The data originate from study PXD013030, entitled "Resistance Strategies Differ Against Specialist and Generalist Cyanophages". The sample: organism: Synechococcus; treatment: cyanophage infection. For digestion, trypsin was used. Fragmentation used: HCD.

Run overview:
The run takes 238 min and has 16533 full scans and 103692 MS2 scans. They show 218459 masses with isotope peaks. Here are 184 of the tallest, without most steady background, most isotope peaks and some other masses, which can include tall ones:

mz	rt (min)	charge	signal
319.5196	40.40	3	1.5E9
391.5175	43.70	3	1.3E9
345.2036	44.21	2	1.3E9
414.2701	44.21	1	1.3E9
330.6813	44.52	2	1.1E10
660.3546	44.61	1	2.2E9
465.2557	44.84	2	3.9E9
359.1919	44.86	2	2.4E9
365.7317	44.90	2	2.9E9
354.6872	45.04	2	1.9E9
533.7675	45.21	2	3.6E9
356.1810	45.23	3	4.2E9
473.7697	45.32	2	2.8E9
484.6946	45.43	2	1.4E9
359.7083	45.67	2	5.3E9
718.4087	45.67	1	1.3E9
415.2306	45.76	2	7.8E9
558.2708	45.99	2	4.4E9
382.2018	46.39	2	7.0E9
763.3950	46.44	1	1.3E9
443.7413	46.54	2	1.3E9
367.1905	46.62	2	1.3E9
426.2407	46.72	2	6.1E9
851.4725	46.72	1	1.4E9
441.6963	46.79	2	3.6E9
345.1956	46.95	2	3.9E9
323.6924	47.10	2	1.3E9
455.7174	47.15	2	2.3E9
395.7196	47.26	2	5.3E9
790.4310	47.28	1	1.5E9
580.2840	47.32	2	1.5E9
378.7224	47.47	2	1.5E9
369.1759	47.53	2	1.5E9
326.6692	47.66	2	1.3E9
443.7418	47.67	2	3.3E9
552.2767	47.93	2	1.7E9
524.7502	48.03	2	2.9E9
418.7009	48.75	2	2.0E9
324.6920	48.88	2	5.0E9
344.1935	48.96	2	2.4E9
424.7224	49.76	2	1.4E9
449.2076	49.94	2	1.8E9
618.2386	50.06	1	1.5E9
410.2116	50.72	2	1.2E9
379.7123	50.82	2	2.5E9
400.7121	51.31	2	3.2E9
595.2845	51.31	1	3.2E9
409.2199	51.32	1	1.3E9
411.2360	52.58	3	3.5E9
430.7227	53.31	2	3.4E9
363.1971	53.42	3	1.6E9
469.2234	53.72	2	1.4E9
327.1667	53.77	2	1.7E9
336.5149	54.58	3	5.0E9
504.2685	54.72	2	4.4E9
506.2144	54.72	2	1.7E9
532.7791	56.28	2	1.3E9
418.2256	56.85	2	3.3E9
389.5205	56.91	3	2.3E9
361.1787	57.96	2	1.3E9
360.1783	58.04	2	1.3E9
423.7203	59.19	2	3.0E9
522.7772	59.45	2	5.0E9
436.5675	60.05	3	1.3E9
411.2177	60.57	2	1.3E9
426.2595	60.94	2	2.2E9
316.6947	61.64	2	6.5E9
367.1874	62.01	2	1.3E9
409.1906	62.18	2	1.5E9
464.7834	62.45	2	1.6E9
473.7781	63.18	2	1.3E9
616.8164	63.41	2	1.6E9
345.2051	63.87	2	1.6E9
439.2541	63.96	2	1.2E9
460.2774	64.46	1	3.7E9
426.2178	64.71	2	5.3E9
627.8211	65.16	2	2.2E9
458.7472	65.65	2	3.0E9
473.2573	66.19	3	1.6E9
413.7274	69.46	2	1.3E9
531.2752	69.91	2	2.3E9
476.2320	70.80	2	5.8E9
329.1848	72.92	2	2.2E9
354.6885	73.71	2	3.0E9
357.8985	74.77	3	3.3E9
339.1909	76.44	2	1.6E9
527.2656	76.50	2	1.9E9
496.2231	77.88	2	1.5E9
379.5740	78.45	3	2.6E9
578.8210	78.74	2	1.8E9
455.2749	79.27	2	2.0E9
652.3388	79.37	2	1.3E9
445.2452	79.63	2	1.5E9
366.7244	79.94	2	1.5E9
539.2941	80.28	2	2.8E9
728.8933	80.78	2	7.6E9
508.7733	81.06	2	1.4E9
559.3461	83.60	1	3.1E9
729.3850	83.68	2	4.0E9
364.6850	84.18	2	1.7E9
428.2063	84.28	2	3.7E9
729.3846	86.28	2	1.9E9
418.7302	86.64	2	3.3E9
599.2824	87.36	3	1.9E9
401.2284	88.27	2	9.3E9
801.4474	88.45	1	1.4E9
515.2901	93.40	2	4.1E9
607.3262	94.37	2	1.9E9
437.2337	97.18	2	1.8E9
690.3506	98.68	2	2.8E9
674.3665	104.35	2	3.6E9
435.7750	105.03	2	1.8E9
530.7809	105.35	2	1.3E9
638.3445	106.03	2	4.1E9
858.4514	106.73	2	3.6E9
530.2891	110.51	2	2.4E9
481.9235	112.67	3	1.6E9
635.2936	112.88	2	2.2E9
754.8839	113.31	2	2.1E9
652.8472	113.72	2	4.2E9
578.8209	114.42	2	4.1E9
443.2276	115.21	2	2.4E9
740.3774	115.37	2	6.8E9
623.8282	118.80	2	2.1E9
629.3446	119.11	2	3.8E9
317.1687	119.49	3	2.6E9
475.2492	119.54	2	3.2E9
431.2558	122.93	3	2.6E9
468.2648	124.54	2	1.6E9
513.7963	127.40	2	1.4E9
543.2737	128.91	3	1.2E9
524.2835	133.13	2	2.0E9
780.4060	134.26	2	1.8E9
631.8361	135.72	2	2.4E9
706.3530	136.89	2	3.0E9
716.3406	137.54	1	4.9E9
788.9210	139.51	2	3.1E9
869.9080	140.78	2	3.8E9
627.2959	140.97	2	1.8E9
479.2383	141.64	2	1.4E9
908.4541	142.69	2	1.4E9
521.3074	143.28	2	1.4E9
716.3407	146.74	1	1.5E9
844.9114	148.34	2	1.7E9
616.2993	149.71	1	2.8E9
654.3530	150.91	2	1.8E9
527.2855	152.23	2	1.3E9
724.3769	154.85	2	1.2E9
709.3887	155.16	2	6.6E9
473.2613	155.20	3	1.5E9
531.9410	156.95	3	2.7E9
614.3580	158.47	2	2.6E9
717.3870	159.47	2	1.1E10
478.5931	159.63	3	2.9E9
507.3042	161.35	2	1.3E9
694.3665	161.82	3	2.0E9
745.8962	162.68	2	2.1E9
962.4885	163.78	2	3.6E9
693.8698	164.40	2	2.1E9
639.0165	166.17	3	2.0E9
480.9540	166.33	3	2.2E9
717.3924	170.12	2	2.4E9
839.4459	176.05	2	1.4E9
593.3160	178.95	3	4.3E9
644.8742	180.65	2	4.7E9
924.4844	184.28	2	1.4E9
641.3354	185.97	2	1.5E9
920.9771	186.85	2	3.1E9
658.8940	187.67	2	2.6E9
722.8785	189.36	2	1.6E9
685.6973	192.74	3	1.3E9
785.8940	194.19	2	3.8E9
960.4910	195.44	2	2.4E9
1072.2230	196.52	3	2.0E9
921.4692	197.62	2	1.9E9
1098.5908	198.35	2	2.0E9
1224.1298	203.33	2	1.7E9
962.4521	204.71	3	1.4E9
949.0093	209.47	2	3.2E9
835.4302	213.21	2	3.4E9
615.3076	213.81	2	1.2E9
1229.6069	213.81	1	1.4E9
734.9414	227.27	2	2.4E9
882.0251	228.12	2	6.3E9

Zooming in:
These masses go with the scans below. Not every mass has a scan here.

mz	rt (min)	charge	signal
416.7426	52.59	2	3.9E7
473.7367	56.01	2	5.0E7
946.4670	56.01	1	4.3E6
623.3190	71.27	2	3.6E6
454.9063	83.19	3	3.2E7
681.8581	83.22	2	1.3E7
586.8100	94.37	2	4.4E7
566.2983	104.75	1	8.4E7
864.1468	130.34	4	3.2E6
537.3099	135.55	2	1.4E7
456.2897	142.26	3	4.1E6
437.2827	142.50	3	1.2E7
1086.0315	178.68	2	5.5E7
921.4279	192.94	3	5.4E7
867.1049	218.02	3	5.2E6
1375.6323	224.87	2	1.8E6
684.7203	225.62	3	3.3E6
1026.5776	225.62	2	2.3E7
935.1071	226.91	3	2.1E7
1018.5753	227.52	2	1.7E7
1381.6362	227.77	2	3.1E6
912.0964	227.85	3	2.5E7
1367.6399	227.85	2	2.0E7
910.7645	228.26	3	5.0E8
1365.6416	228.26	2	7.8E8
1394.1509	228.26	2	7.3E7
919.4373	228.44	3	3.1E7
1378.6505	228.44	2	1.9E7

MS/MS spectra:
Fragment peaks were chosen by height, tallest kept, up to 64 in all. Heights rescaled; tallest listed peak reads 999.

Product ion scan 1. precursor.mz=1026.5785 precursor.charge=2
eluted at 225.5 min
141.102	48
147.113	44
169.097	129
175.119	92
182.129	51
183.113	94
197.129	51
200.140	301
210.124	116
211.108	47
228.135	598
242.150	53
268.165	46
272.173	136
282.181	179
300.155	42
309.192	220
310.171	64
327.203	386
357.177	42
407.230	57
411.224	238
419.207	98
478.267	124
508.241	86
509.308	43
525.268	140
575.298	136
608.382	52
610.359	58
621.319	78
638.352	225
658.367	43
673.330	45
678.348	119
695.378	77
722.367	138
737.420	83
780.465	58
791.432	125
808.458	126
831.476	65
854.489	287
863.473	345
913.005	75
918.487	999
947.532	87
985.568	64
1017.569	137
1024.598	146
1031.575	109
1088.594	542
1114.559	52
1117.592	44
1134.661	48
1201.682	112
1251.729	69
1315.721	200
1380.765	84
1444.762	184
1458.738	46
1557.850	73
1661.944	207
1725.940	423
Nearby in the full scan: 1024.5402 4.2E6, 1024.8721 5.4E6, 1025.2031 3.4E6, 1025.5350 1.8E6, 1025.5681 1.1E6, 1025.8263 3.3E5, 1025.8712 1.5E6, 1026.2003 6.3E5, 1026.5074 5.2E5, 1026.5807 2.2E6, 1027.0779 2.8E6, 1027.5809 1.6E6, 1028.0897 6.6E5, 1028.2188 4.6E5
Sequence: QVVPALENLGLPVFGVM(+15.99)PR
Reliability: probable
Competing matches: none close
Peak identities: 141.10 is int PA-CO, 169.10 is int PA, 175.12 is y(1), 197.13 is int VP, 200.14 is a(2), 210.12 is b(2)-H2O, 211.11 is b(2)-NH3, 228.14 is b(2), 268.17 is int VPA, 272.17 is y(2), 282.18 is int PAL, 309.19 is b(3)-H2O, 327.20 is b(3), 357.18 is int LEN, 407.23 is b(4)-NH3, 411.22 is int PALE, 419.21 is y(3), 478.27 is b(5)-NH3, 525.27 is int PALEN, 575.30 is y(5), 608.38 is b(6), 638.35 is int PALENL, 658.37 is y(12)^2, 722.37 is y(6), 737.42 is b(7), 831.48 is y(16)-CH4SO^2, 854.49 is y(8)-CH4SO, 863.47 is y(16)^2, 913.01 is y(17)^2, 918.49 is y(8), 1017.57 is p-H2O^2, 1024.60 is y(10)-CH4SO, 1031.58 is y(9), 1088.59 is y(10), 1134.66 is b(11), 1201.68 is y(11), 1251.73 is y(12)-CH4SO, 1315.72 is y(12), 1380.77 is y(13)-CH4SO, 1444.76 is y(13), 1557.85 is y(14), 1661.94 is y(16)-CH4SO, 1725.94 is y(16)

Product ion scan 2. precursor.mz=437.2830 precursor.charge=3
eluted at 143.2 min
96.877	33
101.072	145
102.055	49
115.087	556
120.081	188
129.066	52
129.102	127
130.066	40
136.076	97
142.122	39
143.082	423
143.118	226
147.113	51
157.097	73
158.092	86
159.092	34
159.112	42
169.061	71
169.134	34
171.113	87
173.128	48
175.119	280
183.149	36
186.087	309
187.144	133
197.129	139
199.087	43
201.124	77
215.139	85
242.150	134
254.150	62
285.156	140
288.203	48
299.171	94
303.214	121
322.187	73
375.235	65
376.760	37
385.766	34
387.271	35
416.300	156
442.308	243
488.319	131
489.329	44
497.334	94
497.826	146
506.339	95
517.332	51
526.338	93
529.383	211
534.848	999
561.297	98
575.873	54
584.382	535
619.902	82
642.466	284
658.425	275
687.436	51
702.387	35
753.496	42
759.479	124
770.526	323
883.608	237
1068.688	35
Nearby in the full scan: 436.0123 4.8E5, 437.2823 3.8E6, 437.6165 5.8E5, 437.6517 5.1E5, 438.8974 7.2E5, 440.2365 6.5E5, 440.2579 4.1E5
Sequence: AAVGQLQLLIKR
Reliability: confident
Competing matches: none close
Peak identities: 101.07 is imm(Q), 115.09 is a(2), 129.10 is int VG-CO, 143.08 is b(2), 143.12 is int AV-CO, 157.10 is int VG, 158.09 is y(1)-NH3, 171.11 is int AV, 175.12 is y(1), 186.09 is int GQ, 242.15 is b(3), 285.16 is int VGQ, 299.17 is b(4), 303.21 is y(2), 385.77 is y(6)^2, 416.30 is y(3), 442.31 is y(7)^2, 497.83 is y(8)-NH3^2, 506.34 is y(8)^2, 526.34 is y(9)-NH3^2, 529.38 is y(4), 534.85 is y(9)^2, 575.87 is y(10)-NH3^2, 584.38 is y(10)^2, 619.90 is y(11)^2, 642.47 is y(5), 753.50 is y(6)-NH3, 770.53 is y(6), 883.61 is y(7), 1068.69 is y(9)

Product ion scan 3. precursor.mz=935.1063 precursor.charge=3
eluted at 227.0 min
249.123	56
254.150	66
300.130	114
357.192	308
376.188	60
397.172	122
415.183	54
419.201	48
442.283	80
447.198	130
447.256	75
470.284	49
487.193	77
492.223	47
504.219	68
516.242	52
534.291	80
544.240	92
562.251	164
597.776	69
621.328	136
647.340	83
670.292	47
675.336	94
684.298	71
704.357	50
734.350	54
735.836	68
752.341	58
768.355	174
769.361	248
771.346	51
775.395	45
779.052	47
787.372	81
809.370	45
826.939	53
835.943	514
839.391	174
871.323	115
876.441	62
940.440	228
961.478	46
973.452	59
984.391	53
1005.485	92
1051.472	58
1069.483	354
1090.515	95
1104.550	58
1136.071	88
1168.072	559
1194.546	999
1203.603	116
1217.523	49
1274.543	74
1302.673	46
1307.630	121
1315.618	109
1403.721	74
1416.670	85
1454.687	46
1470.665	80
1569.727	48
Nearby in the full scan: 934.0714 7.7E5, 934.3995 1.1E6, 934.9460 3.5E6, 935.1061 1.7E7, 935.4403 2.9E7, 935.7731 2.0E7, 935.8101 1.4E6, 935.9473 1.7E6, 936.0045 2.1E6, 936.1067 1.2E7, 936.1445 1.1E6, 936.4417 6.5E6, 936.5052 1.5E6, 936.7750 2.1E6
Sequence: (+57.02)-AGNFGPSVWDEGLTFVETAM(+15.99)SSGGSVK
Reliability: likely
Competing matches: none close
Peak identities: 300.13 is b(3), 376.19 is int FVE, 415.18 is int DEGL, 419.20 is a(4), 447.20 is b(4), 447.26 is y(5), 487.19 is b(5)-NH3, 504.22 is b(5), 534.29 is y(6), 670.29 is b(7)-H2O, 704.36 is y(8)-CH4SO, 768.36 is y(8), 769.36 is b(8)-H2O, 775.40 is y(9)-CH4SO, 787.37 is b(8), 839.39 is y(9), 876.44 is y(10)-CH4SO, 940.44 is y(10), 973.45 is b(9), 1005.49 is y(11)-CH4SO, 1051.47 is y(11)-H2O, 1069.48 is y(11), 1104.55 is y(12)-CH4SO, 1217.52 is b(11), 1274.54 is b(12), 1315.62 is y(13), 1416.67 is y(14), 1470.67 is b(14)-H2O

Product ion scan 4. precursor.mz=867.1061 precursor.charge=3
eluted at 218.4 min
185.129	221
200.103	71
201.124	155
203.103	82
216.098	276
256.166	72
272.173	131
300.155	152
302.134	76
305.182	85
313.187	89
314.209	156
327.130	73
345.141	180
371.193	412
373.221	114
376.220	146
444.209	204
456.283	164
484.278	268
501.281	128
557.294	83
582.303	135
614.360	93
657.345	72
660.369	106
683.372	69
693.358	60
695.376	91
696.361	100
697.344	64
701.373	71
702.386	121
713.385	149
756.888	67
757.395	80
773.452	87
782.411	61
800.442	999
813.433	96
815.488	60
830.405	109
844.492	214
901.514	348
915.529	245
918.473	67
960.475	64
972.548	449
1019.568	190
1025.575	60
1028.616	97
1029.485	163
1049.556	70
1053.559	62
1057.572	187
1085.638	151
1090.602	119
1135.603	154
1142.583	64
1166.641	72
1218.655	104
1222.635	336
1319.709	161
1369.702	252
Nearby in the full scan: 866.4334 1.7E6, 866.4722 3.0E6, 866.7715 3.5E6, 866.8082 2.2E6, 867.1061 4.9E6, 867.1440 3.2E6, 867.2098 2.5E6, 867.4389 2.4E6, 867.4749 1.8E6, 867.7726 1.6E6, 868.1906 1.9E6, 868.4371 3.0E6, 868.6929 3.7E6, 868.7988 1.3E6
Sequence: no reliable match

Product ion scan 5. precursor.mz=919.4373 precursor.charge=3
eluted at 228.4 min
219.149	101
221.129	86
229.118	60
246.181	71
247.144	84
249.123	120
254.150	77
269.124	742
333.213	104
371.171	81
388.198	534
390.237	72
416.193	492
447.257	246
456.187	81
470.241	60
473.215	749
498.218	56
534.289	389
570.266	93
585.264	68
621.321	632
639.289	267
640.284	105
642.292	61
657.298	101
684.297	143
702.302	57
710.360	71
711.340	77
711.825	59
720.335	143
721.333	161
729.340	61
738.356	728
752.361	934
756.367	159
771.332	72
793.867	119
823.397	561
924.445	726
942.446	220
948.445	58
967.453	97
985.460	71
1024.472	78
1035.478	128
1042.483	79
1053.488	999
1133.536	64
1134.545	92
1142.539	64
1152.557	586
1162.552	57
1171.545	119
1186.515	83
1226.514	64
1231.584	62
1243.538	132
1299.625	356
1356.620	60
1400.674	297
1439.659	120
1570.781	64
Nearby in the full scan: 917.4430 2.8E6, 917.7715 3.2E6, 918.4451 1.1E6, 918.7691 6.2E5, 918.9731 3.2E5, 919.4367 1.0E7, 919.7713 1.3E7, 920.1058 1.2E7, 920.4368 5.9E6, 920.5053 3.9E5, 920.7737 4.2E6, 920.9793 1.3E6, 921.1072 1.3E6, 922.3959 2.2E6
Sequence: (+26.02)-AGNFGPSVWDEGLTFVETAMSSGGSVK
Reliability: likely
Competing matches: none close
Peak identities: 219.15 is int FV-CO, 221.13 is int TF-CO, 229.12 is int VE, 246.18 is y(2), 247.14 is int FV, 249.12 is int TF, 269.12 is b(3), 333.21 is y(3), 388.20 is a(4), 390.24 is y(4), 416.19 is b(4), 447.26 is y(5), 456.19 is b(5)-NH3, 470.24 is int PSVW, 473.22 is b(5), 534.29 is y(6), 570.27 is b(6), 585.26 is int PSVWD, 621.32 is y(7), 639.29 is b(7)-H2O, 657.30 is b(7), 738.36 is b(8)-H2O, 752.36 is y(8), 756.37 is b(8), 823.40 is y(9), 924.45 is y(10), 942.45 is b(9), 1035.48 is y(11)-H2O, 1053.49 is y(11), 1133.54 is y(22)-H2O^2, 1134.55 is y(12)-H2O, 1142.54 is y(22)^2, 1152.56 is y(12), 1186.52 is b(11), 1226.51 is b(12)-NH3, 1243.54 is b(12), 1299.63 is y(13), 1356.62 is b(13), 1400.67 is y(14), 1439.66 is b(14)-H2O, 1570.78 is y(16)

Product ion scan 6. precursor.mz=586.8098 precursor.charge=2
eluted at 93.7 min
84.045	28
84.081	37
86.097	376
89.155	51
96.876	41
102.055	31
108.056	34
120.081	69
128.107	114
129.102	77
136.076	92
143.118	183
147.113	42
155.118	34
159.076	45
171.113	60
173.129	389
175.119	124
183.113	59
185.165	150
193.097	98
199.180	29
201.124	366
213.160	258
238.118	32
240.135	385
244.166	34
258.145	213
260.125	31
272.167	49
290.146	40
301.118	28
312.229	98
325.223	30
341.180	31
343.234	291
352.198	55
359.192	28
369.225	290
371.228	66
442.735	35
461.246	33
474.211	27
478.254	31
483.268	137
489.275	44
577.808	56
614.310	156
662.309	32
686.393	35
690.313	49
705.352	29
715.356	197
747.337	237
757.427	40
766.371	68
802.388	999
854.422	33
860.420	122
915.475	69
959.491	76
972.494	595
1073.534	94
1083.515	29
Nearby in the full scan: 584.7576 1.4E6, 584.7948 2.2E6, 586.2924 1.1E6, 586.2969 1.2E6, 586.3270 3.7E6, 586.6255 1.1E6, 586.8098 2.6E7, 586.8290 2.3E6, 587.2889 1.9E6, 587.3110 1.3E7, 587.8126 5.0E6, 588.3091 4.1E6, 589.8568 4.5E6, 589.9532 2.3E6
Sequence: VTGISTMNPPR
Reliability: confident
Competing matches: none close
Peak identities: 86.10 is imm(L/I), 143.12 is int GI-CO, 159.08 is int TG, 171.11 is int GI, 173.13 is a(2), 175.12 is y(1), 183.11 is b(2)-H2O, 201.12 is b(2), 240.14 is b(3)-H2O, 258.15 is b(3), 343.23 is a(4), 352.20 is y(3)-NH3, 359.19 is int TGIS, 369.23 is y(3), 371.23 is b(4), 483.27 is y(4), 577.81 is p-H2O^2, 614.31 is y(5), 715.36 is y(6), 802.39 is y(7), 915.48 is y(8), 972.49 is y(9), 1073.53 is y(10)

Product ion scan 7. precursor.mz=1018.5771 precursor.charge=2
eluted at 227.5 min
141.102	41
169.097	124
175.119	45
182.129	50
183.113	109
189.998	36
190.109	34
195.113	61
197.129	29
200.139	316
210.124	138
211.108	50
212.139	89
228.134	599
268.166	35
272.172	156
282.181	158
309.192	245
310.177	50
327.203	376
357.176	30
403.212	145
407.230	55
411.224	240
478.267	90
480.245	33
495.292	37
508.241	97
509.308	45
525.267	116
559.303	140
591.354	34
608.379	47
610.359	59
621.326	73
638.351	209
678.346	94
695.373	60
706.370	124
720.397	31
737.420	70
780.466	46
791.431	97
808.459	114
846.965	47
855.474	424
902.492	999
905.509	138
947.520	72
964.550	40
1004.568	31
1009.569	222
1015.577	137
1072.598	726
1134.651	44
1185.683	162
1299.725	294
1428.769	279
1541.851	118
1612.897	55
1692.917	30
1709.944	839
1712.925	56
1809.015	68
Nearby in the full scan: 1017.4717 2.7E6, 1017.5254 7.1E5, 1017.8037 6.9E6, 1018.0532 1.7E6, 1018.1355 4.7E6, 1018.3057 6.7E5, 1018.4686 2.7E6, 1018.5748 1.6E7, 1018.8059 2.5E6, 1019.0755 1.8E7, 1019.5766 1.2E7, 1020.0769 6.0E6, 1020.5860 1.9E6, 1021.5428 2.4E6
Against scan 1, the neutral mass is about 16.00 Da lighter. Recurring here: that scan's b(2), b(3), b(6), b(7), b(11), y(1) and y(2). Shifted by that mass: that scan's y(3) to 403.21, y(5) to 559.30, y(6) to 706.37, y(8) to 902.49, y(9) to 1015.58.
Sequence: QVVPALENLGLPVFGVMPR
Reliability: confident
Competing matches: none close
Peak identities: 141.10 is int PA-CO, 169.10 is int PA, 175.12 is y(1), 197.13 is int VP, 200.14 is a(2), 210.12 is b(2)-H2O, 211.11 is b(2)-NH3, 228.13 is b(2), 268.17 is int VPA, 272.17 is y(2), 282.18 is int PAL, 309.19 is b(3)-H2O, 310.18 is b(3)-NH3, 327.20 is b(3), 357.18 is int LEN, 403.21 is y(3), 407.23 is b(4)-NH3, 411.22 is int PALE, 478.27 is b(5)-NH3, 495.29 is b(5), 525.27 is int PALEN, 559.30 is y(5), 591.35 is b(6)-NH3, 608.38 is b(6), 638.35 is int PALENL, 706.37 is y(6), 720.40 is b(7)-NH3, 737.42 is b(7), 846.97 is y(16)-NH3^2, 855.47 is y(16)^2, 902.49 is y(8), 947.52 is b(9)-NH3, 964.55 is b(9), 1009.57 is p-H2O^2, 1015.58 is y(9), 1072.60 is y(10), 1134.65 is b(11), 1185.68 is y(11), 1299.73 is y(12), 1428.77 is y(13), 1541.85 is y(14), 1612.90 is y(15), 1692.92 is y(16)-NH3, 1709.94 is y(16), 1809.02 is y(17)

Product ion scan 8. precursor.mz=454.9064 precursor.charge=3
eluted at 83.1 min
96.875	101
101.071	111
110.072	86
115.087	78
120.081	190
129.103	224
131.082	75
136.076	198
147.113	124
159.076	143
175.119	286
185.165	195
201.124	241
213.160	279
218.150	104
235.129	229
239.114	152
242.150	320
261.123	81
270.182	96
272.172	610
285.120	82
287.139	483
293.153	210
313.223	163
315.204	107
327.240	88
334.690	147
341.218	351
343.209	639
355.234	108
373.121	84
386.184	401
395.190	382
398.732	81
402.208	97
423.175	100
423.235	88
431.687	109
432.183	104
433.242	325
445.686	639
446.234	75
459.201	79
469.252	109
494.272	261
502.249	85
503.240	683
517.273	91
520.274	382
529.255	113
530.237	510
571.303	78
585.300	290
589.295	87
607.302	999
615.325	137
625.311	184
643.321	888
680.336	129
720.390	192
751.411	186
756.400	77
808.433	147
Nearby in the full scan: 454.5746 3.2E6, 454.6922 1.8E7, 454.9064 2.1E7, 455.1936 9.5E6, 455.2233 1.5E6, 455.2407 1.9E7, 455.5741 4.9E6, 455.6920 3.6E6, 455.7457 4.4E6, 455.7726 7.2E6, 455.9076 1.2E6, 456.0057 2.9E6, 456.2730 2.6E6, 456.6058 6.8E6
Sequence: THGYALLSSGGTAK
Reliability: confident
Competing matches: none close
Peak identities: 110.07 is imm(H), 129.10 is y(1)-H2O, 136.08 is imm(Y), 147.11 is y(1), 201.12 is y(2)-NH3, 218.15 is y(2), 239.11 is b(2), 433.24 is y(5), 459.20 is b(4), 503.24 is y(6)-NH3, 520.27 is y(6), 530.24 is b(5), 589.30 is y(7)-H2O, 607.30 is y(7), 615.33 is a(6), 625.31 is b(6)-H2O, 643.32 is b(6), 720.39 is y(8), 756.40 is b(7)

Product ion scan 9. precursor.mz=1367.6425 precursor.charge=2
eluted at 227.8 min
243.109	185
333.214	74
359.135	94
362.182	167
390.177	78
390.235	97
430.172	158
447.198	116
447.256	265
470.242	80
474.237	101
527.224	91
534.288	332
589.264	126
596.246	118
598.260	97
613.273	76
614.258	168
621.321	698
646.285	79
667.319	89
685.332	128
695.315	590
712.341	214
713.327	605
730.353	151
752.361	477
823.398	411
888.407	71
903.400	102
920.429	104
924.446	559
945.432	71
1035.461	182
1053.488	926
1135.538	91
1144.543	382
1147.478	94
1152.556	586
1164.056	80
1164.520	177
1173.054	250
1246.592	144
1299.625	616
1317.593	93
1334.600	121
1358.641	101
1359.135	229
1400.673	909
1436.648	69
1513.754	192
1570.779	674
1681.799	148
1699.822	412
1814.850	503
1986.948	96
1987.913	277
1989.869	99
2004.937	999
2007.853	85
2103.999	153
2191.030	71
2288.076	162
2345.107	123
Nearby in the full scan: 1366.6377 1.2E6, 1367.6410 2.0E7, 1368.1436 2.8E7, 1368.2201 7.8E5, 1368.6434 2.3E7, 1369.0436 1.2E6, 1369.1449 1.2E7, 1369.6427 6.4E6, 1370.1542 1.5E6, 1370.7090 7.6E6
Sequence: AGNFGPSVW(+3.99)DEGLTFVETAMSSGGSVK
Reliability: probable
Competing matches: none close
Peak identities: 243.11 is b(3), 333.21 is y(3), 362.18 is a(4), 390.18 is b(4), 390.24 is y(4), 430.17 is b(5)-NH3, 447.20 is b(5), 447.26 is y(5), 474.24 is int PSVW(+3.99), 527.22 is b(6)-NH3, 534.29 is y(6), 589.26 is int PSVW(+3.99)D, 613.27 is b(7)-H2O, 614.26 is b(7)-NH3, 621.32 is y(7), 712.34 is b(8)-H2O, 713.33 is b(8)-NH3, 730.35 is b(8), 752.36 is y(8), 823.40 is y(9), 903.40 is b(9)-NH3, 920.43 is b(9), 924.45 is y(10), 1035.46 is b(10), 1053.49 is y(11), 1135.54 is y(12)-NH3, 1144.54 is y(22)^2, 1147.48 is b(11)-NH3, 1152.56 is y(12), 1164.06 is y(23)-H2O^2, 1173.05 is y(23)^2, 1246.59 is y(24)^2, 1299.63 is y(13), 1334.60 is b(13), 1358.64 is p-H2O^2, 1359.14 is p-NH3^2, 1400.67 is y(14), 1513.75 is y(15), 1570.78 is y(16), 1681.80 is b(16), 1699.82 is y(17), 1814.85 is y(18), 1987.91 is y(19)-NH3, 2004.94 is y(19), 2104.00 is y(20), 2191.03 is y(21), 2288.08 is y(22), 2345.11 is y(23)

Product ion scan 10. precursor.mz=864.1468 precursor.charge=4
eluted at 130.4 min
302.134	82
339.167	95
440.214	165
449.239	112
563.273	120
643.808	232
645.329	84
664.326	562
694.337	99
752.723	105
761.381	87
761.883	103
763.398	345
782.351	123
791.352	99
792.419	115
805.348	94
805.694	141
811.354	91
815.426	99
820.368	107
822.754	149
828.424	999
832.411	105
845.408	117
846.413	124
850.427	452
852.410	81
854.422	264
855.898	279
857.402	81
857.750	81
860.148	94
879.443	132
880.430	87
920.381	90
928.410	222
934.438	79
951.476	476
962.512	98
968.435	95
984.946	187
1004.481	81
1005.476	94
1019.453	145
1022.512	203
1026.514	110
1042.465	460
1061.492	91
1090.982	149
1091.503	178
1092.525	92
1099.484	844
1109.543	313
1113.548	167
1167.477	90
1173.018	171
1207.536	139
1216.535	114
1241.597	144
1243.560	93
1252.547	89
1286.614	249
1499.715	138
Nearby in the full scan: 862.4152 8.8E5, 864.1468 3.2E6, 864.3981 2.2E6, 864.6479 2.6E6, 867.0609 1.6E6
Sequence: DTGNSVQLEDRHTDATDIDNFSATSVTNNSTK
Reliability: probable
Competing matches: none close
Peak identities: 449.24 is y(4), 563.27 is y(5), 664.33 is y(6), 763.40 is y(7), 782.35 is b(21)^3, 811.35 is b(22)^3, 820.37 is b(15)^2, 832.41 is y(8)-H2O, 850.43 is y(8), 857.40 is y(16)^2, 928.41 is b(17)^2, 934.44 is y(9)-NH3, 951.48 is y(9), 984.95 is b(18)^2, 1005.48 is y(10)-NH3, 1022.51 is y(10), 1042.47 is b(19)^2, 1090.98 is b(20)-NH3^2, 1092.53 is y(11)-NH3, 1099.48 is b(20)^2, 1109.54 is y(11), 1173.02 is b(21)^2, 1207.54 is b(22)-H2O^2, 1216.54 is b(22)^2
Likely interfering peptide: LSADVQSFSPSSSSLSK [z=2] - 879.44 is y(9), 1026.51 is y(10), 1113.55 is y(11), 1241.60 is y(12)

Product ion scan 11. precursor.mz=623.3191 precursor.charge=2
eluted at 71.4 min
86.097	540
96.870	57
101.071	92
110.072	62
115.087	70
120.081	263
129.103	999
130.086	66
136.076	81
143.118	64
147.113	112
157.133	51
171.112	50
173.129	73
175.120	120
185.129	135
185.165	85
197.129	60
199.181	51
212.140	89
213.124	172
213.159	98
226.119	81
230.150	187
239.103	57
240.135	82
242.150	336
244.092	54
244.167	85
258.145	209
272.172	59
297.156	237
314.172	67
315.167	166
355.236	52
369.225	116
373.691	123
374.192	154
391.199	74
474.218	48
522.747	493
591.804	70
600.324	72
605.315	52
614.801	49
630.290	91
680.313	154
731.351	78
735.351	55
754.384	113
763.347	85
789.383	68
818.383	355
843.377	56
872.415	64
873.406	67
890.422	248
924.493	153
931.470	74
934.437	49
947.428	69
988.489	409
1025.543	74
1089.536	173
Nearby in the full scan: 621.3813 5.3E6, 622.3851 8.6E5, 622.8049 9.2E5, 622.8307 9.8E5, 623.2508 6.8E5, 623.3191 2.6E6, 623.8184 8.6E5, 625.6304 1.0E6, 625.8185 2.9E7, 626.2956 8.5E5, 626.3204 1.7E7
Relative to scan 6, the neutral mass is about 73.02 Da heavier. Shared peaks include that scan's y(1) and y(3). Shifted by that mass: that scan's y(8) to 988.49 (y(9) here).
Sequence: (+57.02)-VTGISTM(+15.99)NPPR
Reliability: likely
Competing matches: none close
Peak identities: 86.10 is imm(L/I), 129.10 is a(1), 143.12 is int GI-CO, 171.11 is int GI, 175.12 is y(1), 230.15 is a(2), 240.14 is b(2)-H2O, 258.15 is b(2), 272.17 is y(2), 297.16 is b(3)-H2O, 315.17 is b(3), 369.23 is y(3), 614.80 is p-NH3^2, 731.35 is y(6), 754.38 is y(7)-CH4SO, 818.38 is y(7), 924.49 is y(9)-CH4SO, 931.47 is y(8), 988.49 is y(9), 1025.54 is y(10)-CH4SO, 1089.54 is y(10)

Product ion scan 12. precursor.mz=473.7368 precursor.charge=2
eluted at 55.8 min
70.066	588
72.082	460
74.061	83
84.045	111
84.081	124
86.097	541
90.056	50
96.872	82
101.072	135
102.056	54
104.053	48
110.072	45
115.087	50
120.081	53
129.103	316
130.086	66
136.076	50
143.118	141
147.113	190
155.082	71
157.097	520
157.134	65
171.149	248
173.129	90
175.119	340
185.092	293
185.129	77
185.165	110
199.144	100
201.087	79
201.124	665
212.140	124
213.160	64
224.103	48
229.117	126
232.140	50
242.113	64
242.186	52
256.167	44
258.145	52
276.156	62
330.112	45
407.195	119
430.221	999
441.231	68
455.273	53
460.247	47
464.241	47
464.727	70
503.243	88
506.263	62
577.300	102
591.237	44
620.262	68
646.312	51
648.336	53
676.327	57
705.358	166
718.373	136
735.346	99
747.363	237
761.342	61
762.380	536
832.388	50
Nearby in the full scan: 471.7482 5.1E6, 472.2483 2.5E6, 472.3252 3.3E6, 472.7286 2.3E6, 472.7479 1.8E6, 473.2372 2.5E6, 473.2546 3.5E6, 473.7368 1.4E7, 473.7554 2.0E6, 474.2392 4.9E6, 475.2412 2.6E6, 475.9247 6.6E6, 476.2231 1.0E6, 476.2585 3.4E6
Sequence: SPGGAAVMEK
Reliability: confident
Competing matches: none close
Peak identities: 70.07 is imm(P), 72.08 is imm(V), 84.05 is imm(E-H2O), 84.08 is imm(K-NH3), 102.06 is imm(E), 104.05 is imm(M), 129.10 is y(1)-H2O, 130.09 is y(1)-NH3, 147.11 is y(1), 155.08 is int PG, 157.10 is a(2), 185.09 is b(2), 224.10 is b(3)-H2O, 242.11 is b(3), 258.15 is y(2)-H2O, 276.16 is y(2), 407.20 is y(3), 430.22 is y(9)^2, 464.73 is p-H2O^2, 506.26 is y(4), 577.30 is y(5), 648.34 is y(6), 705.36 is y(7), 762.38 is y(8)

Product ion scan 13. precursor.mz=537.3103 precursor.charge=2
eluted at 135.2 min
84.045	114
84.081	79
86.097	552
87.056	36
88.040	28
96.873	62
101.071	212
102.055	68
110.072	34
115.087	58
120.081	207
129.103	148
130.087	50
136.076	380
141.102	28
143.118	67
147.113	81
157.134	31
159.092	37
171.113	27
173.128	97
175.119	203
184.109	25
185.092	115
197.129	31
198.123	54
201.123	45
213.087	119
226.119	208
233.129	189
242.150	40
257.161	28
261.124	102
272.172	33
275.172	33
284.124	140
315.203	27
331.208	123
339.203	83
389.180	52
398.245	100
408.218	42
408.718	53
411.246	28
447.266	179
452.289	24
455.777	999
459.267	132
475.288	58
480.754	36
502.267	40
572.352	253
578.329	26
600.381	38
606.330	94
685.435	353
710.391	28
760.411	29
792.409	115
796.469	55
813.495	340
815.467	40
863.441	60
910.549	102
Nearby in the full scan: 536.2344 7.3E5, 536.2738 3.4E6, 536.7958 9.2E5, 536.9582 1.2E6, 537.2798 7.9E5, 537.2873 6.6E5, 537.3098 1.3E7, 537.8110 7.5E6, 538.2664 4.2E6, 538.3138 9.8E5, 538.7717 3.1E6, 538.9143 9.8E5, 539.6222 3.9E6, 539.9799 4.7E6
Sequence: YPQLLQGVR
Reliability: confident
Competing matches: none close
Peak identities: 84.05 is imm(Q-NH3), 86.10 is imm(L/I), 101.07 is imm(Q), 136.08 is imm(Y), 175.12 is y(1), 198.12 is int PQ-CO, 226.12 is int PQ, 233.13 is a(2), 242.15 is int QL, 257.16 is y(2)-NH3, 261.12 is b(2), 331.21 is y(3), 339.20 is int PQL, 389.18 is b(3), 447.27 is y(8)-NH3^2, 452.29 is int PQLL, 455.78 is y(8)^2, 459.27 is y(4), 502.27 is b(4), 572.35 is y(5), 685.44 is y(6), 796.47 is y(7)-NH3, 813.50 is y(7), 910.55 is y(8)

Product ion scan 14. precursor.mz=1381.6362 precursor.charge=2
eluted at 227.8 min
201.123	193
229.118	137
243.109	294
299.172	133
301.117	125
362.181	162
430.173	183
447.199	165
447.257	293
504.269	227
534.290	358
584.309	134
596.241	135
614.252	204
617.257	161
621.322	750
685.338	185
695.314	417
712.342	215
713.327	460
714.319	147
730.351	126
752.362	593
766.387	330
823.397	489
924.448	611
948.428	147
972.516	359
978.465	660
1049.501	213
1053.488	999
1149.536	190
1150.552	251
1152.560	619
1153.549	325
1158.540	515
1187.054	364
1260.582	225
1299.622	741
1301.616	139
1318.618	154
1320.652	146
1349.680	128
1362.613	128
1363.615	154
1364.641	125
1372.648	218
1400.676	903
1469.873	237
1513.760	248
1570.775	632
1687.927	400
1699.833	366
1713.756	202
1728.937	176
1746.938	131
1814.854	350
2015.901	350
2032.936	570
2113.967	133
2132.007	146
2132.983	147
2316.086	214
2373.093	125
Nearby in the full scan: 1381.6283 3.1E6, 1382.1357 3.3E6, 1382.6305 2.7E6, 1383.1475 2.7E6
Relative to scan 9, this peptide measures about 27.99 Da heavier. Shared peaks include that scan's y(11), y(12), y(13), y(14), y(15), y(16), y(17) and y(18). Shifted by that mass: scan 9's b(9) to 948.43, b(13) to 1362.61, y(19) to 2032.94, y(20) to 2132.01, y(22) to 2316.09.
Sequence: AGNFGPSVW(+31.99)DEGLTFVETAMSSGGSVK
Reliability: probable
Competing matches: none close
Peak identities: 201.12 is int VE-CO, 229.12 is int VE, 243.11 is b(3), 430.17 is b(5)-NH3, 447.20 is b(5), 447.26 is y(5), 534.29 is y(6), 614.25 is b(7)-NH3, 617.26 is int PSVW(+31.99)D, 621.32 is y(7), 712.34 is b(8)-H2O, 713.33 is b(8)-NH3, 730.35 is b(8), 752.36 is y(8), 823.40 is y(9), 924.45 is y(10), 948.43 is b(9), 1053.49 is y(11), 1149.54 is y(22)-H2O^2, 1152.56 is y(12), 1158.54 is y(22)^2, 1187.05 is y(23)^2, 1260.58 is y(24)^2, 1299.62 is y(13), 1362.61 is b(13), 1363.62 is b(13) M+1, 1372.65 is p-H2O^2, 1400.68 is y(14), 1513.76 is y(15), 1570.78 is y(16), 1699.83 is y(17), 1814.85 is y(18), 2015.90 is y(19)-NH3, 2032.94 is y(19), 2113.97 is y(20)-H2O, 2132.01 is y(20), 2316.09 is y(22), 2373.09 is y(23)

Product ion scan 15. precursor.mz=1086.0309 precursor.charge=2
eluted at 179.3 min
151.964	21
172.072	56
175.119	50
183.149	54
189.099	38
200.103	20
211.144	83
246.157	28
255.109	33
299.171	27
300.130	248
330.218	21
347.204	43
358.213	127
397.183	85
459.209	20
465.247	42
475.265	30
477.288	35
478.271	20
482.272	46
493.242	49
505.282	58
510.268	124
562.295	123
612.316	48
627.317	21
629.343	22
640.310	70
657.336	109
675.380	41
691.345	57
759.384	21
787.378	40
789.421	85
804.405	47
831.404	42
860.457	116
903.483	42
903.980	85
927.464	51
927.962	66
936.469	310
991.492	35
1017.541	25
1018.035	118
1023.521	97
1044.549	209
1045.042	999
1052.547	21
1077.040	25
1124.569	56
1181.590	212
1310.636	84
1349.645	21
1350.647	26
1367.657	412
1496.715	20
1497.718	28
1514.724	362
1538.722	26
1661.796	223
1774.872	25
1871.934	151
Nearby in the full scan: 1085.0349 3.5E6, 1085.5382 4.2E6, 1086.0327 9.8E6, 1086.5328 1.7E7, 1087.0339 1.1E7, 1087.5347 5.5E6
Sequence: (+57.02)-GGQPLFFGEGTYANLSQTAR
Reliability: possible
Competing matches: none close
Peak identities: 172.07 is b(2), 175.12 is y(1), 183.15 is int PL-CO, 211.14 is int PL, 246.16 is y(2), 299.17 is int ANL, 300.13 is b(3), 347.20 is y(3), 358.21 is int PLF, 397.18 is b(4), 465.25 is int LFFG, 475.27 is y(4), 482.27 is a(5), 493.24 is b(5)-NH3, 505.28 is int PLFF, 510.27 is b(5), 562.30 is y(5), 629.34 is a(6), 640.31 is b(6)-NH3, 657.34 is b(6), 675.38 is y(6), 691.35 is int PLFFGE, 787.38 is b(7)-NH3, 789.42 is y(7), 804.41 is b(7), 831.40 is y(15)^2, 860.46 is y(8), 927.46 is y(17)-H2O^2, 927.96 is y(17)-NH3^2, 936.47 is y(17)^2, 991.49 is y(18)-H2O^2, 1023.52 is y(9), 1124.57 is y(10), 1181.59 is y(11), 1310.64 is y(12), 1349.65 is y(13)-H2O, 1350.65 is y(13)-H2O M+1, 1367.66 is y(13), 1496.72 is y(14)-H2O, 1497.72 is y(14)-H2O M+1, 1514.72 is y(14), 1661.80 is y(15), 1774.87 is y(16), 1871.93 is y(17)

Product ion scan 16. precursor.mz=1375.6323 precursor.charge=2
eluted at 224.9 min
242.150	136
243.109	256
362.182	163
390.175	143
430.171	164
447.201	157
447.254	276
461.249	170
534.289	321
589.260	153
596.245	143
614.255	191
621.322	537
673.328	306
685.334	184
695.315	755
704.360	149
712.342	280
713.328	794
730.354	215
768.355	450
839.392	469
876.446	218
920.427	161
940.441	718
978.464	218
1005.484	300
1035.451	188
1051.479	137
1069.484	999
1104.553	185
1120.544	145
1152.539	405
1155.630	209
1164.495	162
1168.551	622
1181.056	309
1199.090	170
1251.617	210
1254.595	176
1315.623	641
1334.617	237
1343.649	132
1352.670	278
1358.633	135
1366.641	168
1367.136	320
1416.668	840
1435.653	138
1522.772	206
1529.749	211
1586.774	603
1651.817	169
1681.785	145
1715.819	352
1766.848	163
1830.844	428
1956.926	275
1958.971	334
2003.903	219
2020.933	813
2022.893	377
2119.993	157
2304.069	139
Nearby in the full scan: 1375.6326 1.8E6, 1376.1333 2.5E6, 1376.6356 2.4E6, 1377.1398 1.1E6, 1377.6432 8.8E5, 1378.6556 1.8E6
Relative to scan 9, this peptide measures about 15.98 Da heavier. The peaks in common include scan 9's b(5), b(8), b(9), b(10), b(16), y(5), y(6) and y(7). Moved by the same mass: that scan's y(8) to 768.36, y(9) to 839.39, y(10) to 940.44, y(11) to 1069.48, y(12) to 1168.55.
Sequence: AGNFGPSVW(+3.99)DEGLTFVETAM(+15.99)SSGGSVK
Reliability: probable
Competing matches: none close
Peak identities: 243.11 is b(3), 362.18 is a(4), 390.18 is b(4), 430.17 is b(5)-NH3, 447.20 is b(5), 447.25 is y(5), 534.29 is y(6), 589.26 is int PSVW(+3.99)D, 614.26 is b(7)-NH3, 621.32 is y(7), 704.36 is y(8)-CH4SO, 712.34 is b(8)-H2O, 713.33 is b(8)-NH3, 730.35 is b(8), 768.36 is y(8), 839.39 is y(9), 876.45 is y(10)-CH4SO, 920.43 is b(9), 940.44 is y(10), 1005.48 is y(11)-CH4SO, 1035.45 is b(10), 1051.48 is y(11)-H2O, 1069.48 is y(11), 1104.55 is y(12)-CH4SO, 1120.54 is y(22)-CH4SO^2, 1152.54 is y(22)^2, 1164.50 is b(11), 1168.55 is y(12), 1181.06 is y(23)^2, 1251.62 is y(13)-CH4SO, 1254.60 is y(24)^2, 1315.62 is y(13), 1352.67 is y(14)-CH4SO, 1366.64 is p-H2O^2, 1367.14 is p-NH3^2, 1416.67 is y(14), 1435.65 is b(14), 1522.77 is y(16)-CH4SO, 1529.75 is y(15), 1586.77 is y(16), 1651.82 is y(17)-CH4SO, 1681.79 is b(16), 1715.82 is y(17), 1766.85 is y(18)-CH4SO, 1830.84 is y(18), 1956.93 is y(19)-CH4SO, 2003.90 is y(19)-NH3, 2020.93 is y(19), 2119.99 is y(20), 2304.07 is y(22)

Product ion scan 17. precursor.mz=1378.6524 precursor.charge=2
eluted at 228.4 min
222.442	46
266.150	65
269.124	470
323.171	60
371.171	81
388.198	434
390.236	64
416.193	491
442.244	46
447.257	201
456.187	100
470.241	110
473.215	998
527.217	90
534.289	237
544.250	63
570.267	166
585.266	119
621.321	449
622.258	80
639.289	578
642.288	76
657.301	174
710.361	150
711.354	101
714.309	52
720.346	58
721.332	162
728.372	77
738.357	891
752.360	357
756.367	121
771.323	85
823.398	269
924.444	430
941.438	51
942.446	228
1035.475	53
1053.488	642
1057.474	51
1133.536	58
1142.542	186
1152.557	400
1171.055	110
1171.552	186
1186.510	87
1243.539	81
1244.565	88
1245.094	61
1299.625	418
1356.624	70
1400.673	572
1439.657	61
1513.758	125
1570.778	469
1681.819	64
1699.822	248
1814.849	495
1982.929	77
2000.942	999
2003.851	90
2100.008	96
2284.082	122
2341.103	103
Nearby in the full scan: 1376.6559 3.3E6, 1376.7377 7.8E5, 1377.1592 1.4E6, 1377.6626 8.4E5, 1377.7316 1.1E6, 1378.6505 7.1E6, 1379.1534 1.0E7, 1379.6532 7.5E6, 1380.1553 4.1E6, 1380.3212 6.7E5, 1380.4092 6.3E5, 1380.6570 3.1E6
Relative to scan 14, the neutral mass is about 5.97 Da lighter. Shared peaks include scan 14's y(11), y(12), y(13), y(14), y(15), y(16), y(17) and y(18). Shifted by that mass: scan 14's b(9) to 942.45, b(13) to 1356.62.
Sequence: (+26.02)-AGNFGPSVWDEGLTFVETAMSSGGSVK
Reliability: probable
Competing matches: none close
Peak identities: 269.12 is b(3), 388.20 is a(4), 390.24 is y(4), 416.19 is b(4), 447.26 is y(5), 456.19 is b(5)-NH3, 470.24 is int PSVW, 473.22 is b(5), 534.29 is y(6), 570.27 is b(6), 585.27 is int PSVWD, 621.32 is y(7), 639.29 is b(7)-H2O, 657.30 is b(7), 714.31 is int PSVWDE, 728.37 is a(8), 738.36 is b(8)-H2O, 752.36 is y(8), 756.37 is b(8), 823.40 is y(9), 924.44 is y(10), 942.45 is b(9), 1035.48 is y(11)-H2O, 1053.49 is y(11), 1057.47 is b(10), 1133.54 is y(22)-H2O^2, 1142.54 is y(22)^2, 1152.56 is y(12), 1171.06 is y(23)^2, 1171.55 is y(23)^2 M+1, 1186.51 is b(11), 1243.54 is b(12), 1299.63 is y(13), 1356.62 is b(13), 1400.67 is y(14), 1439.66 is b(14)-H2O, 1513.76 is y(15), 1570.78 is y(16), 1681.82 is y(17)-H2O, 1699.82 is y(17), 1814.85 is y(18), 1982.93 is y(19)-H2O, 2000.94 is y(19), 2100.01 is y(20), 2284.08 is y(22), 2341.10 is y(23)

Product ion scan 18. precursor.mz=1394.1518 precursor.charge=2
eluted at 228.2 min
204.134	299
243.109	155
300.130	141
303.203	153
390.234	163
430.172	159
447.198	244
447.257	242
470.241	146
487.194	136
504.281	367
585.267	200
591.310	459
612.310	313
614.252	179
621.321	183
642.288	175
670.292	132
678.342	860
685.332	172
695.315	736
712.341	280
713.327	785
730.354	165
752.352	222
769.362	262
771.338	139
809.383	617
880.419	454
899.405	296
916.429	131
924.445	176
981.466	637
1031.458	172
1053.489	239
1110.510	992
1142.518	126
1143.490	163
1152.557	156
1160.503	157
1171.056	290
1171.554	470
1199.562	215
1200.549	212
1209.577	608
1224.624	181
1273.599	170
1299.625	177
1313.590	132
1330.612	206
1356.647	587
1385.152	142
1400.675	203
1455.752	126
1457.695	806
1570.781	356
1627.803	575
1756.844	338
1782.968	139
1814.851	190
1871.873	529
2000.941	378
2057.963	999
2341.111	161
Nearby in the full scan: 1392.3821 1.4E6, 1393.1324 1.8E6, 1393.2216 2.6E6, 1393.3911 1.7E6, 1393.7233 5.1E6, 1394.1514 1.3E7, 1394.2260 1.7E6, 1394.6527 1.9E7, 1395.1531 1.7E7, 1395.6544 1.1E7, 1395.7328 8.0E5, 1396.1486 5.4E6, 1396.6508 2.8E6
Sequence: no peptide assigned

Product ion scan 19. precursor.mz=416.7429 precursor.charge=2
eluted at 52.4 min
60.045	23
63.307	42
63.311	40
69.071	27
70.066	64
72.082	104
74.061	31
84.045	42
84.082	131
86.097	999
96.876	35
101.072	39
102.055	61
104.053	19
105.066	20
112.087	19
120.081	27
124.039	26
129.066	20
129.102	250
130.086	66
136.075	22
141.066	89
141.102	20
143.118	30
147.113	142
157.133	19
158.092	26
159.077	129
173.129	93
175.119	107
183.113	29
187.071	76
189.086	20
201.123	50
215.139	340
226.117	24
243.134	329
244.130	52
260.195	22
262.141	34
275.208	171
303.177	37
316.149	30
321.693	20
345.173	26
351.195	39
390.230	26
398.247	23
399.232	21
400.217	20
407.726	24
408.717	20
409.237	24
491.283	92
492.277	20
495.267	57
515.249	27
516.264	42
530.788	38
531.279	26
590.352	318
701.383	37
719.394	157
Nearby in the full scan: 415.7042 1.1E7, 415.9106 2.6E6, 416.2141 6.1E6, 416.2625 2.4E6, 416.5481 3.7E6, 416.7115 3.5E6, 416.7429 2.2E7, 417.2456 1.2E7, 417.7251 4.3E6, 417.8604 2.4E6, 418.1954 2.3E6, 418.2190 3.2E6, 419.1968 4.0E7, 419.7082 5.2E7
Sequence: IEVTDKK
Reliability: confident
Competing matches: none close
Peak identities: 72.08 is imm(V), 74.06 is imm(T), 84.05 is imm(E-H2O), 84.08 is imm(K-NH3), 86.10 is imm(L/I), 102.06 is imm(E), 129.10 is y(1)-H2O, 130.09 is y(1)-NH3, 147.11 is y(1), 173.13 is int VT-CO, 183.11 is int VT-H2O, 201.12 is int VT, 215.14 is a(2), 243.13 is b(2), 244.13 is int DK, 275.21 is y(2), 316.15 is int VTD, 351.20 is y(6)-H2O^2, 491.28 is y(4), 590.35 is y(5), 701.38 is y(6)-H2O, 719.39 is y(6)

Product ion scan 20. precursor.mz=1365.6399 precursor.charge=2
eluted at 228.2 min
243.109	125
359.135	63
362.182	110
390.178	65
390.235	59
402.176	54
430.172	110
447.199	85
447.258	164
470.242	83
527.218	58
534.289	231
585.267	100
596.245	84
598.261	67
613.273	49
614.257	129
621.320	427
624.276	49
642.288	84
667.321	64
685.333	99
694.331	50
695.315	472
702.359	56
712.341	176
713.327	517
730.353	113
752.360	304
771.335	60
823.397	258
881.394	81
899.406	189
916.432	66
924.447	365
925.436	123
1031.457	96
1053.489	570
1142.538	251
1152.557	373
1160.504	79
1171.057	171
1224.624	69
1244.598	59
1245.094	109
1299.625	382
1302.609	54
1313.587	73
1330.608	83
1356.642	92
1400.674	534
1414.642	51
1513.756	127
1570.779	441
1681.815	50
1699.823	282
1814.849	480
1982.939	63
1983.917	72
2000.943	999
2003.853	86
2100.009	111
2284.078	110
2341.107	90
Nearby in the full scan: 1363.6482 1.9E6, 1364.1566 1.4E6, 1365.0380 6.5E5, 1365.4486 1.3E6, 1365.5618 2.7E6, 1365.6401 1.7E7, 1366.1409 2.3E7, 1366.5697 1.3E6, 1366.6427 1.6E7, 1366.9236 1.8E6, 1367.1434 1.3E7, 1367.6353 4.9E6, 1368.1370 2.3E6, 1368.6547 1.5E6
Relative to scan 9, this peptide measures about 4.01 Da lighter. Recurring here: that scan's y(11), y(12), y(13), y(14), y(15), y(16), y(17) and y(18). Shifted by that mass: that scan's b(9) to 916.43, b(10) to 1031.46, b(13) to 1330.61, y(19) to 2000.94, y(20) to 2100.01.
Sequence: AGNFGPSVWDEGLTFVETAMSSGGSVK
Reliability: confident
Competing matches: none close
Peak identities: 243.11 is b(3), 362.18 is a(4), 390.18 is b(4), 390.24 is y(4), 430.17 is b(5)-NH3, 447.20 is b(5), 447.26 is y(5), 470.24 is int PSVW, 534.29 is y(6), 585.27 is int PSVWD, 613.27 is b(7)-H2O, 614.26 is b(7)-NH3, 621.32 is y(7), 702.36 is a(8), 712.34 is b(8)-H2O, 713.33 is b(8)-NH3, 730.35 is b(8), 752.36 is y(8), 823.40 is y(9), 899.41 is b(9)-NH3, 916.43 is b(9), 924.45 is y(10), 1031.46 is b(10), 1053.49 is y(11), 1142.54 is y(22)^2, 1152.56 is y(12), 1160.50 is b(11), 1171.06 is y(23)^2, 1244.60 is y(24)^2, 1245.09 is y(24)^2 M+1, 1299.63 is y(13), 1302.61 is a(13), 1313.59 is b(13)-NH3, 1330.61 is b(13), 1356.64 is p-H2O^2, 1400.67 is y(14), 1513.76 is y(15), 1570.78 is y(16), 1681.82 is y(17)-H2O, 1699.82 is y(17), 1814.85 is y(18), 1983.92 is y(19)-NH3, 2000.94 is y(19), 2100.01 is y(20), 2284.08 is y(22), 2341.11 is y(23)

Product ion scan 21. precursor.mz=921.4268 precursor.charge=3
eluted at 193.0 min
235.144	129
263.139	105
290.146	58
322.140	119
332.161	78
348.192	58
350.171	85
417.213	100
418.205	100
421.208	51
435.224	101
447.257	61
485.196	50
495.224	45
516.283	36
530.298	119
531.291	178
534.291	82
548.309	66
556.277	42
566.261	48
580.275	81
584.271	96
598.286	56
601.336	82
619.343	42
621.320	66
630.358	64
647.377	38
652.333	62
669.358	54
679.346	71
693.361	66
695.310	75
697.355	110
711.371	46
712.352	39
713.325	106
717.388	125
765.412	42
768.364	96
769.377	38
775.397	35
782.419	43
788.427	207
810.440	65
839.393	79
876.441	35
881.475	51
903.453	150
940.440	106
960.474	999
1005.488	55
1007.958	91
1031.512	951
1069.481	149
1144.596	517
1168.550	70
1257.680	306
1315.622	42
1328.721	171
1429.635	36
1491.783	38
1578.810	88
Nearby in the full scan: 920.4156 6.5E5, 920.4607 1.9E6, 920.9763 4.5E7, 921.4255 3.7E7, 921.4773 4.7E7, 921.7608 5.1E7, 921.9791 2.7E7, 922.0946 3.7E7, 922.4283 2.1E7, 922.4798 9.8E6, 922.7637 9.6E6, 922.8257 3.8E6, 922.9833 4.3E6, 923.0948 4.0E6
Sequence: AGNFGPSVW(+15.99)DEGLTFVETAM(+15.99)SSGGSVK
Reliability: unlikely
Competing matches: none close
Peak identities: 447.26 is y(5), 516.28 is y(6)-H2O, 534.29 is y(6), 621.32 is y(7), 713.33 is b(8)-NH3, 768.36 is y(8), 775.40 is y(9)-CH4SO, 839.39 is y(9), 876.44 is y(10)-CH4SO, 940.44 is y(10), 1005.49 is y(11)-CH4SO, 1007.96 is y(19)-H2O^2, 1069.48 is y(11), 1168.55 is y(12), 1315.62 is y(13), 1429.64 is b(14)-H2O

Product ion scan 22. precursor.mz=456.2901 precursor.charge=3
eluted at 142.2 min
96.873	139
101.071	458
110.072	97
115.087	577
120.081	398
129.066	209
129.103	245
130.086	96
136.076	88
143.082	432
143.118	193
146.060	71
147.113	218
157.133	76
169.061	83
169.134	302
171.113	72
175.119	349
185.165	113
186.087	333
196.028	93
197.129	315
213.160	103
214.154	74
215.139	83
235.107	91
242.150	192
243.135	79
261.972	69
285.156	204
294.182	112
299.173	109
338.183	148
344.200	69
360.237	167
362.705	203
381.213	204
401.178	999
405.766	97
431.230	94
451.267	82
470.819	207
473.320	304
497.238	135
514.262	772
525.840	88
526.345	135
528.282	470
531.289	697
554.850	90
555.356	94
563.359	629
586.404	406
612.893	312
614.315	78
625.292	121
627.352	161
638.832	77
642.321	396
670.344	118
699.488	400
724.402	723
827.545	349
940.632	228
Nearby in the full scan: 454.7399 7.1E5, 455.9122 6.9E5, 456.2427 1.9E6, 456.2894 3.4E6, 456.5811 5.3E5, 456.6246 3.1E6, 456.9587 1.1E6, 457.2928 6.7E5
Relative to scan 2, this peptide measures about 57.02 Da heavier. Recurring here: that scan's b(2), b(3), b(4) and y(1). Shifted by that mass: scan 2's y(2) to 360.24, y(3) to 473.32, y(4) to 586.40, y(5) to 699.49, y(6) to 827.55.
Sequence: AAVGQLQLLIK(+57.02)R
Reliability: probable
Competing matches: none close
Peak identities: 101.07 is imm(Q), 115.09 is a(2), 143.08 is b(2), 175.12 is y(1), 214.15 is a(3), 242.15 is b(3), 285.16 is int VGQ, 299.17 is b(4), 360.24 is y(2), 405.77 is y(6)-NH3^2, 470.82 is y(7)^2, 473.32 is y(3), 554.85 is y(9)-NH3^2, 555.36 is y(9)-NH3^2 M+1, 563.36 is y(9)^2, 586.40 is y(4), 612.89 is y(10)^2, 699.49 is y(5), 827.55 is y(6), 940.63 is y(7)

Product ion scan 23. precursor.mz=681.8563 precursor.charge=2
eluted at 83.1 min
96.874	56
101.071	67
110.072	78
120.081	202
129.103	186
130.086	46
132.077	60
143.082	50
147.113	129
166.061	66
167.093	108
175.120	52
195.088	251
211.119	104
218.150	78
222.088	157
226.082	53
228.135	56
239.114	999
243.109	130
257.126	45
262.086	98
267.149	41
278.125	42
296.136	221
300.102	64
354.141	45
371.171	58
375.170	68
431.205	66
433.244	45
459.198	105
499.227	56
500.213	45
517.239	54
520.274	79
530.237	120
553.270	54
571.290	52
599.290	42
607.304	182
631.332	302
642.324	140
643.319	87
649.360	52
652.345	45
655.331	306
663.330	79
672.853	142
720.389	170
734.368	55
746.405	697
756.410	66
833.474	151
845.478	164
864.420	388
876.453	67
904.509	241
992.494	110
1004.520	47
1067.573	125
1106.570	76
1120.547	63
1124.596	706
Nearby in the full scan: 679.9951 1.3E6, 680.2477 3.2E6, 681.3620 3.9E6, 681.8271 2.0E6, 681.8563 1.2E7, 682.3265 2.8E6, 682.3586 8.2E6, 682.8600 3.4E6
Same neutral mass as scan 8, in a different charge state and at about the same time. Recurring here: that scan's b(6), b(7), y(1), y(2), y(5), y(6), y(7) and y(8).
Sequence: THGYALLSSGGTAK
Reliability: confident
Competing matches: none close
Peak identities: 110.07 is imm(H), 129.10 is y(1)-H2O, 130.09 is y(1)-NH3, 147.11 is y(1), 167.09 is int HG-CO, 195.09 is int HG, 211.12 is a(2), 218.15 is y(2), 239.11 is b(2), 278.13 is b(3)-H2O, 296.14 is b(3), 431.21 is a(4), 433.24 is y(5), 459.20 is b(4), 520.27 is y(6), 530.24 is b(5), 607.30 is y(7), 631.33 is y(13)^2, 643.32 is b(6), 672.85 is p-H2O^2, 720.39 is y(8), 756.41 is b(7), 833.47 is y(9), 904.51 is y(10), 1067.57 is y(11), 1124.60 is y(12)

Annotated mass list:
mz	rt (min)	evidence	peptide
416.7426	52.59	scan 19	IEVTDKK
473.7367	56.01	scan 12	SPGGAAVMEK
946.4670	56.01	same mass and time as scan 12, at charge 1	SPGGAAVMEK
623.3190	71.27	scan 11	(+57.02)-VTGISTM(+15.99)NPPR (uncertain)
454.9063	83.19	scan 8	THGYALLSSGGTAK
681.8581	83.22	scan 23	THGYALLSSGGTAK
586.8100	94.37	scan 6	VTGISTMNPPR
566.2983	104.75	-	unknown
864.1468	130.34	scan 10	DTGNSVQLEDRHTDATDIDNFSATSVTNNSTK
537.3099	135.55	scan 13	YPQLLQGVR
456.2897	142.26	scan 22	AAVGQLQLLIK(+57.02)R
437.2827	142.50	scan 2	AAVGQLQLLIKR
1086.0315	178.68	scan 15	(+57.02)-GGQPLFFGEGTYANLSQTAR (uncertain)
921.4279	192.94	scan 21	AGNFGPSVW(+15.99)DEGLTFVETAM(+15.99)SSGGSVK (only a guess)
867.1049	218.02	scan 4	unknown
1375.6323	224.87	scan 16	AGNFGPSVW(+3.99)DEGLTFVETAM(+15.99)SSGGSVK
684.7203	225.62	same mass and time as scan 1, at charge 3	QVVPALENLGLPVFGVM(+15.99)PR
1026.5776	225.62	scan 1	QVVPALENLGLPVFGVM(+15.99)PR
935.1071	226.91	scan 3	(+57.02)-AGNFGPSVWDEGLTFVETAM(+15.99)SSGGSVK (uncertain)
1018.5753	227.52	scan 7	QVVPALENLGLPVFGVMPR
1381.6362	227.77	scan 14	AGNFGPSVW(+31.99)DEGLTFVETAMSSGGSVK
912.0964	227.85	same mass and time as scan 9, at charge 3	AGNFGPSVW(+3.99)DEGLTFVETAMSSGGSVK
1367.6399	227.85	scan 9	AGNFGPSVW(+3.99)DEGLTFVETAMSSGGSVK
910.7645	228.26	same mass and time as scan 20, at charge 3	AGNFGPSVWDEGLTFVETAMSSGGSVK
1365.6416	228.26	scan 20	AGNFGPSVWDEGLTFVETAMSSGGSVK
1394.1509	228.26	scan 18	unknown
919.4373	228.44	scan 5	(+26.02)-AGNFGPSVWDEGLTFVETAMSSGGSVK (uncertain)
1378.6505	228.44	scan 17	(+26.02)-AGNFGPSVWDEGLTFVETAMSSGGSVK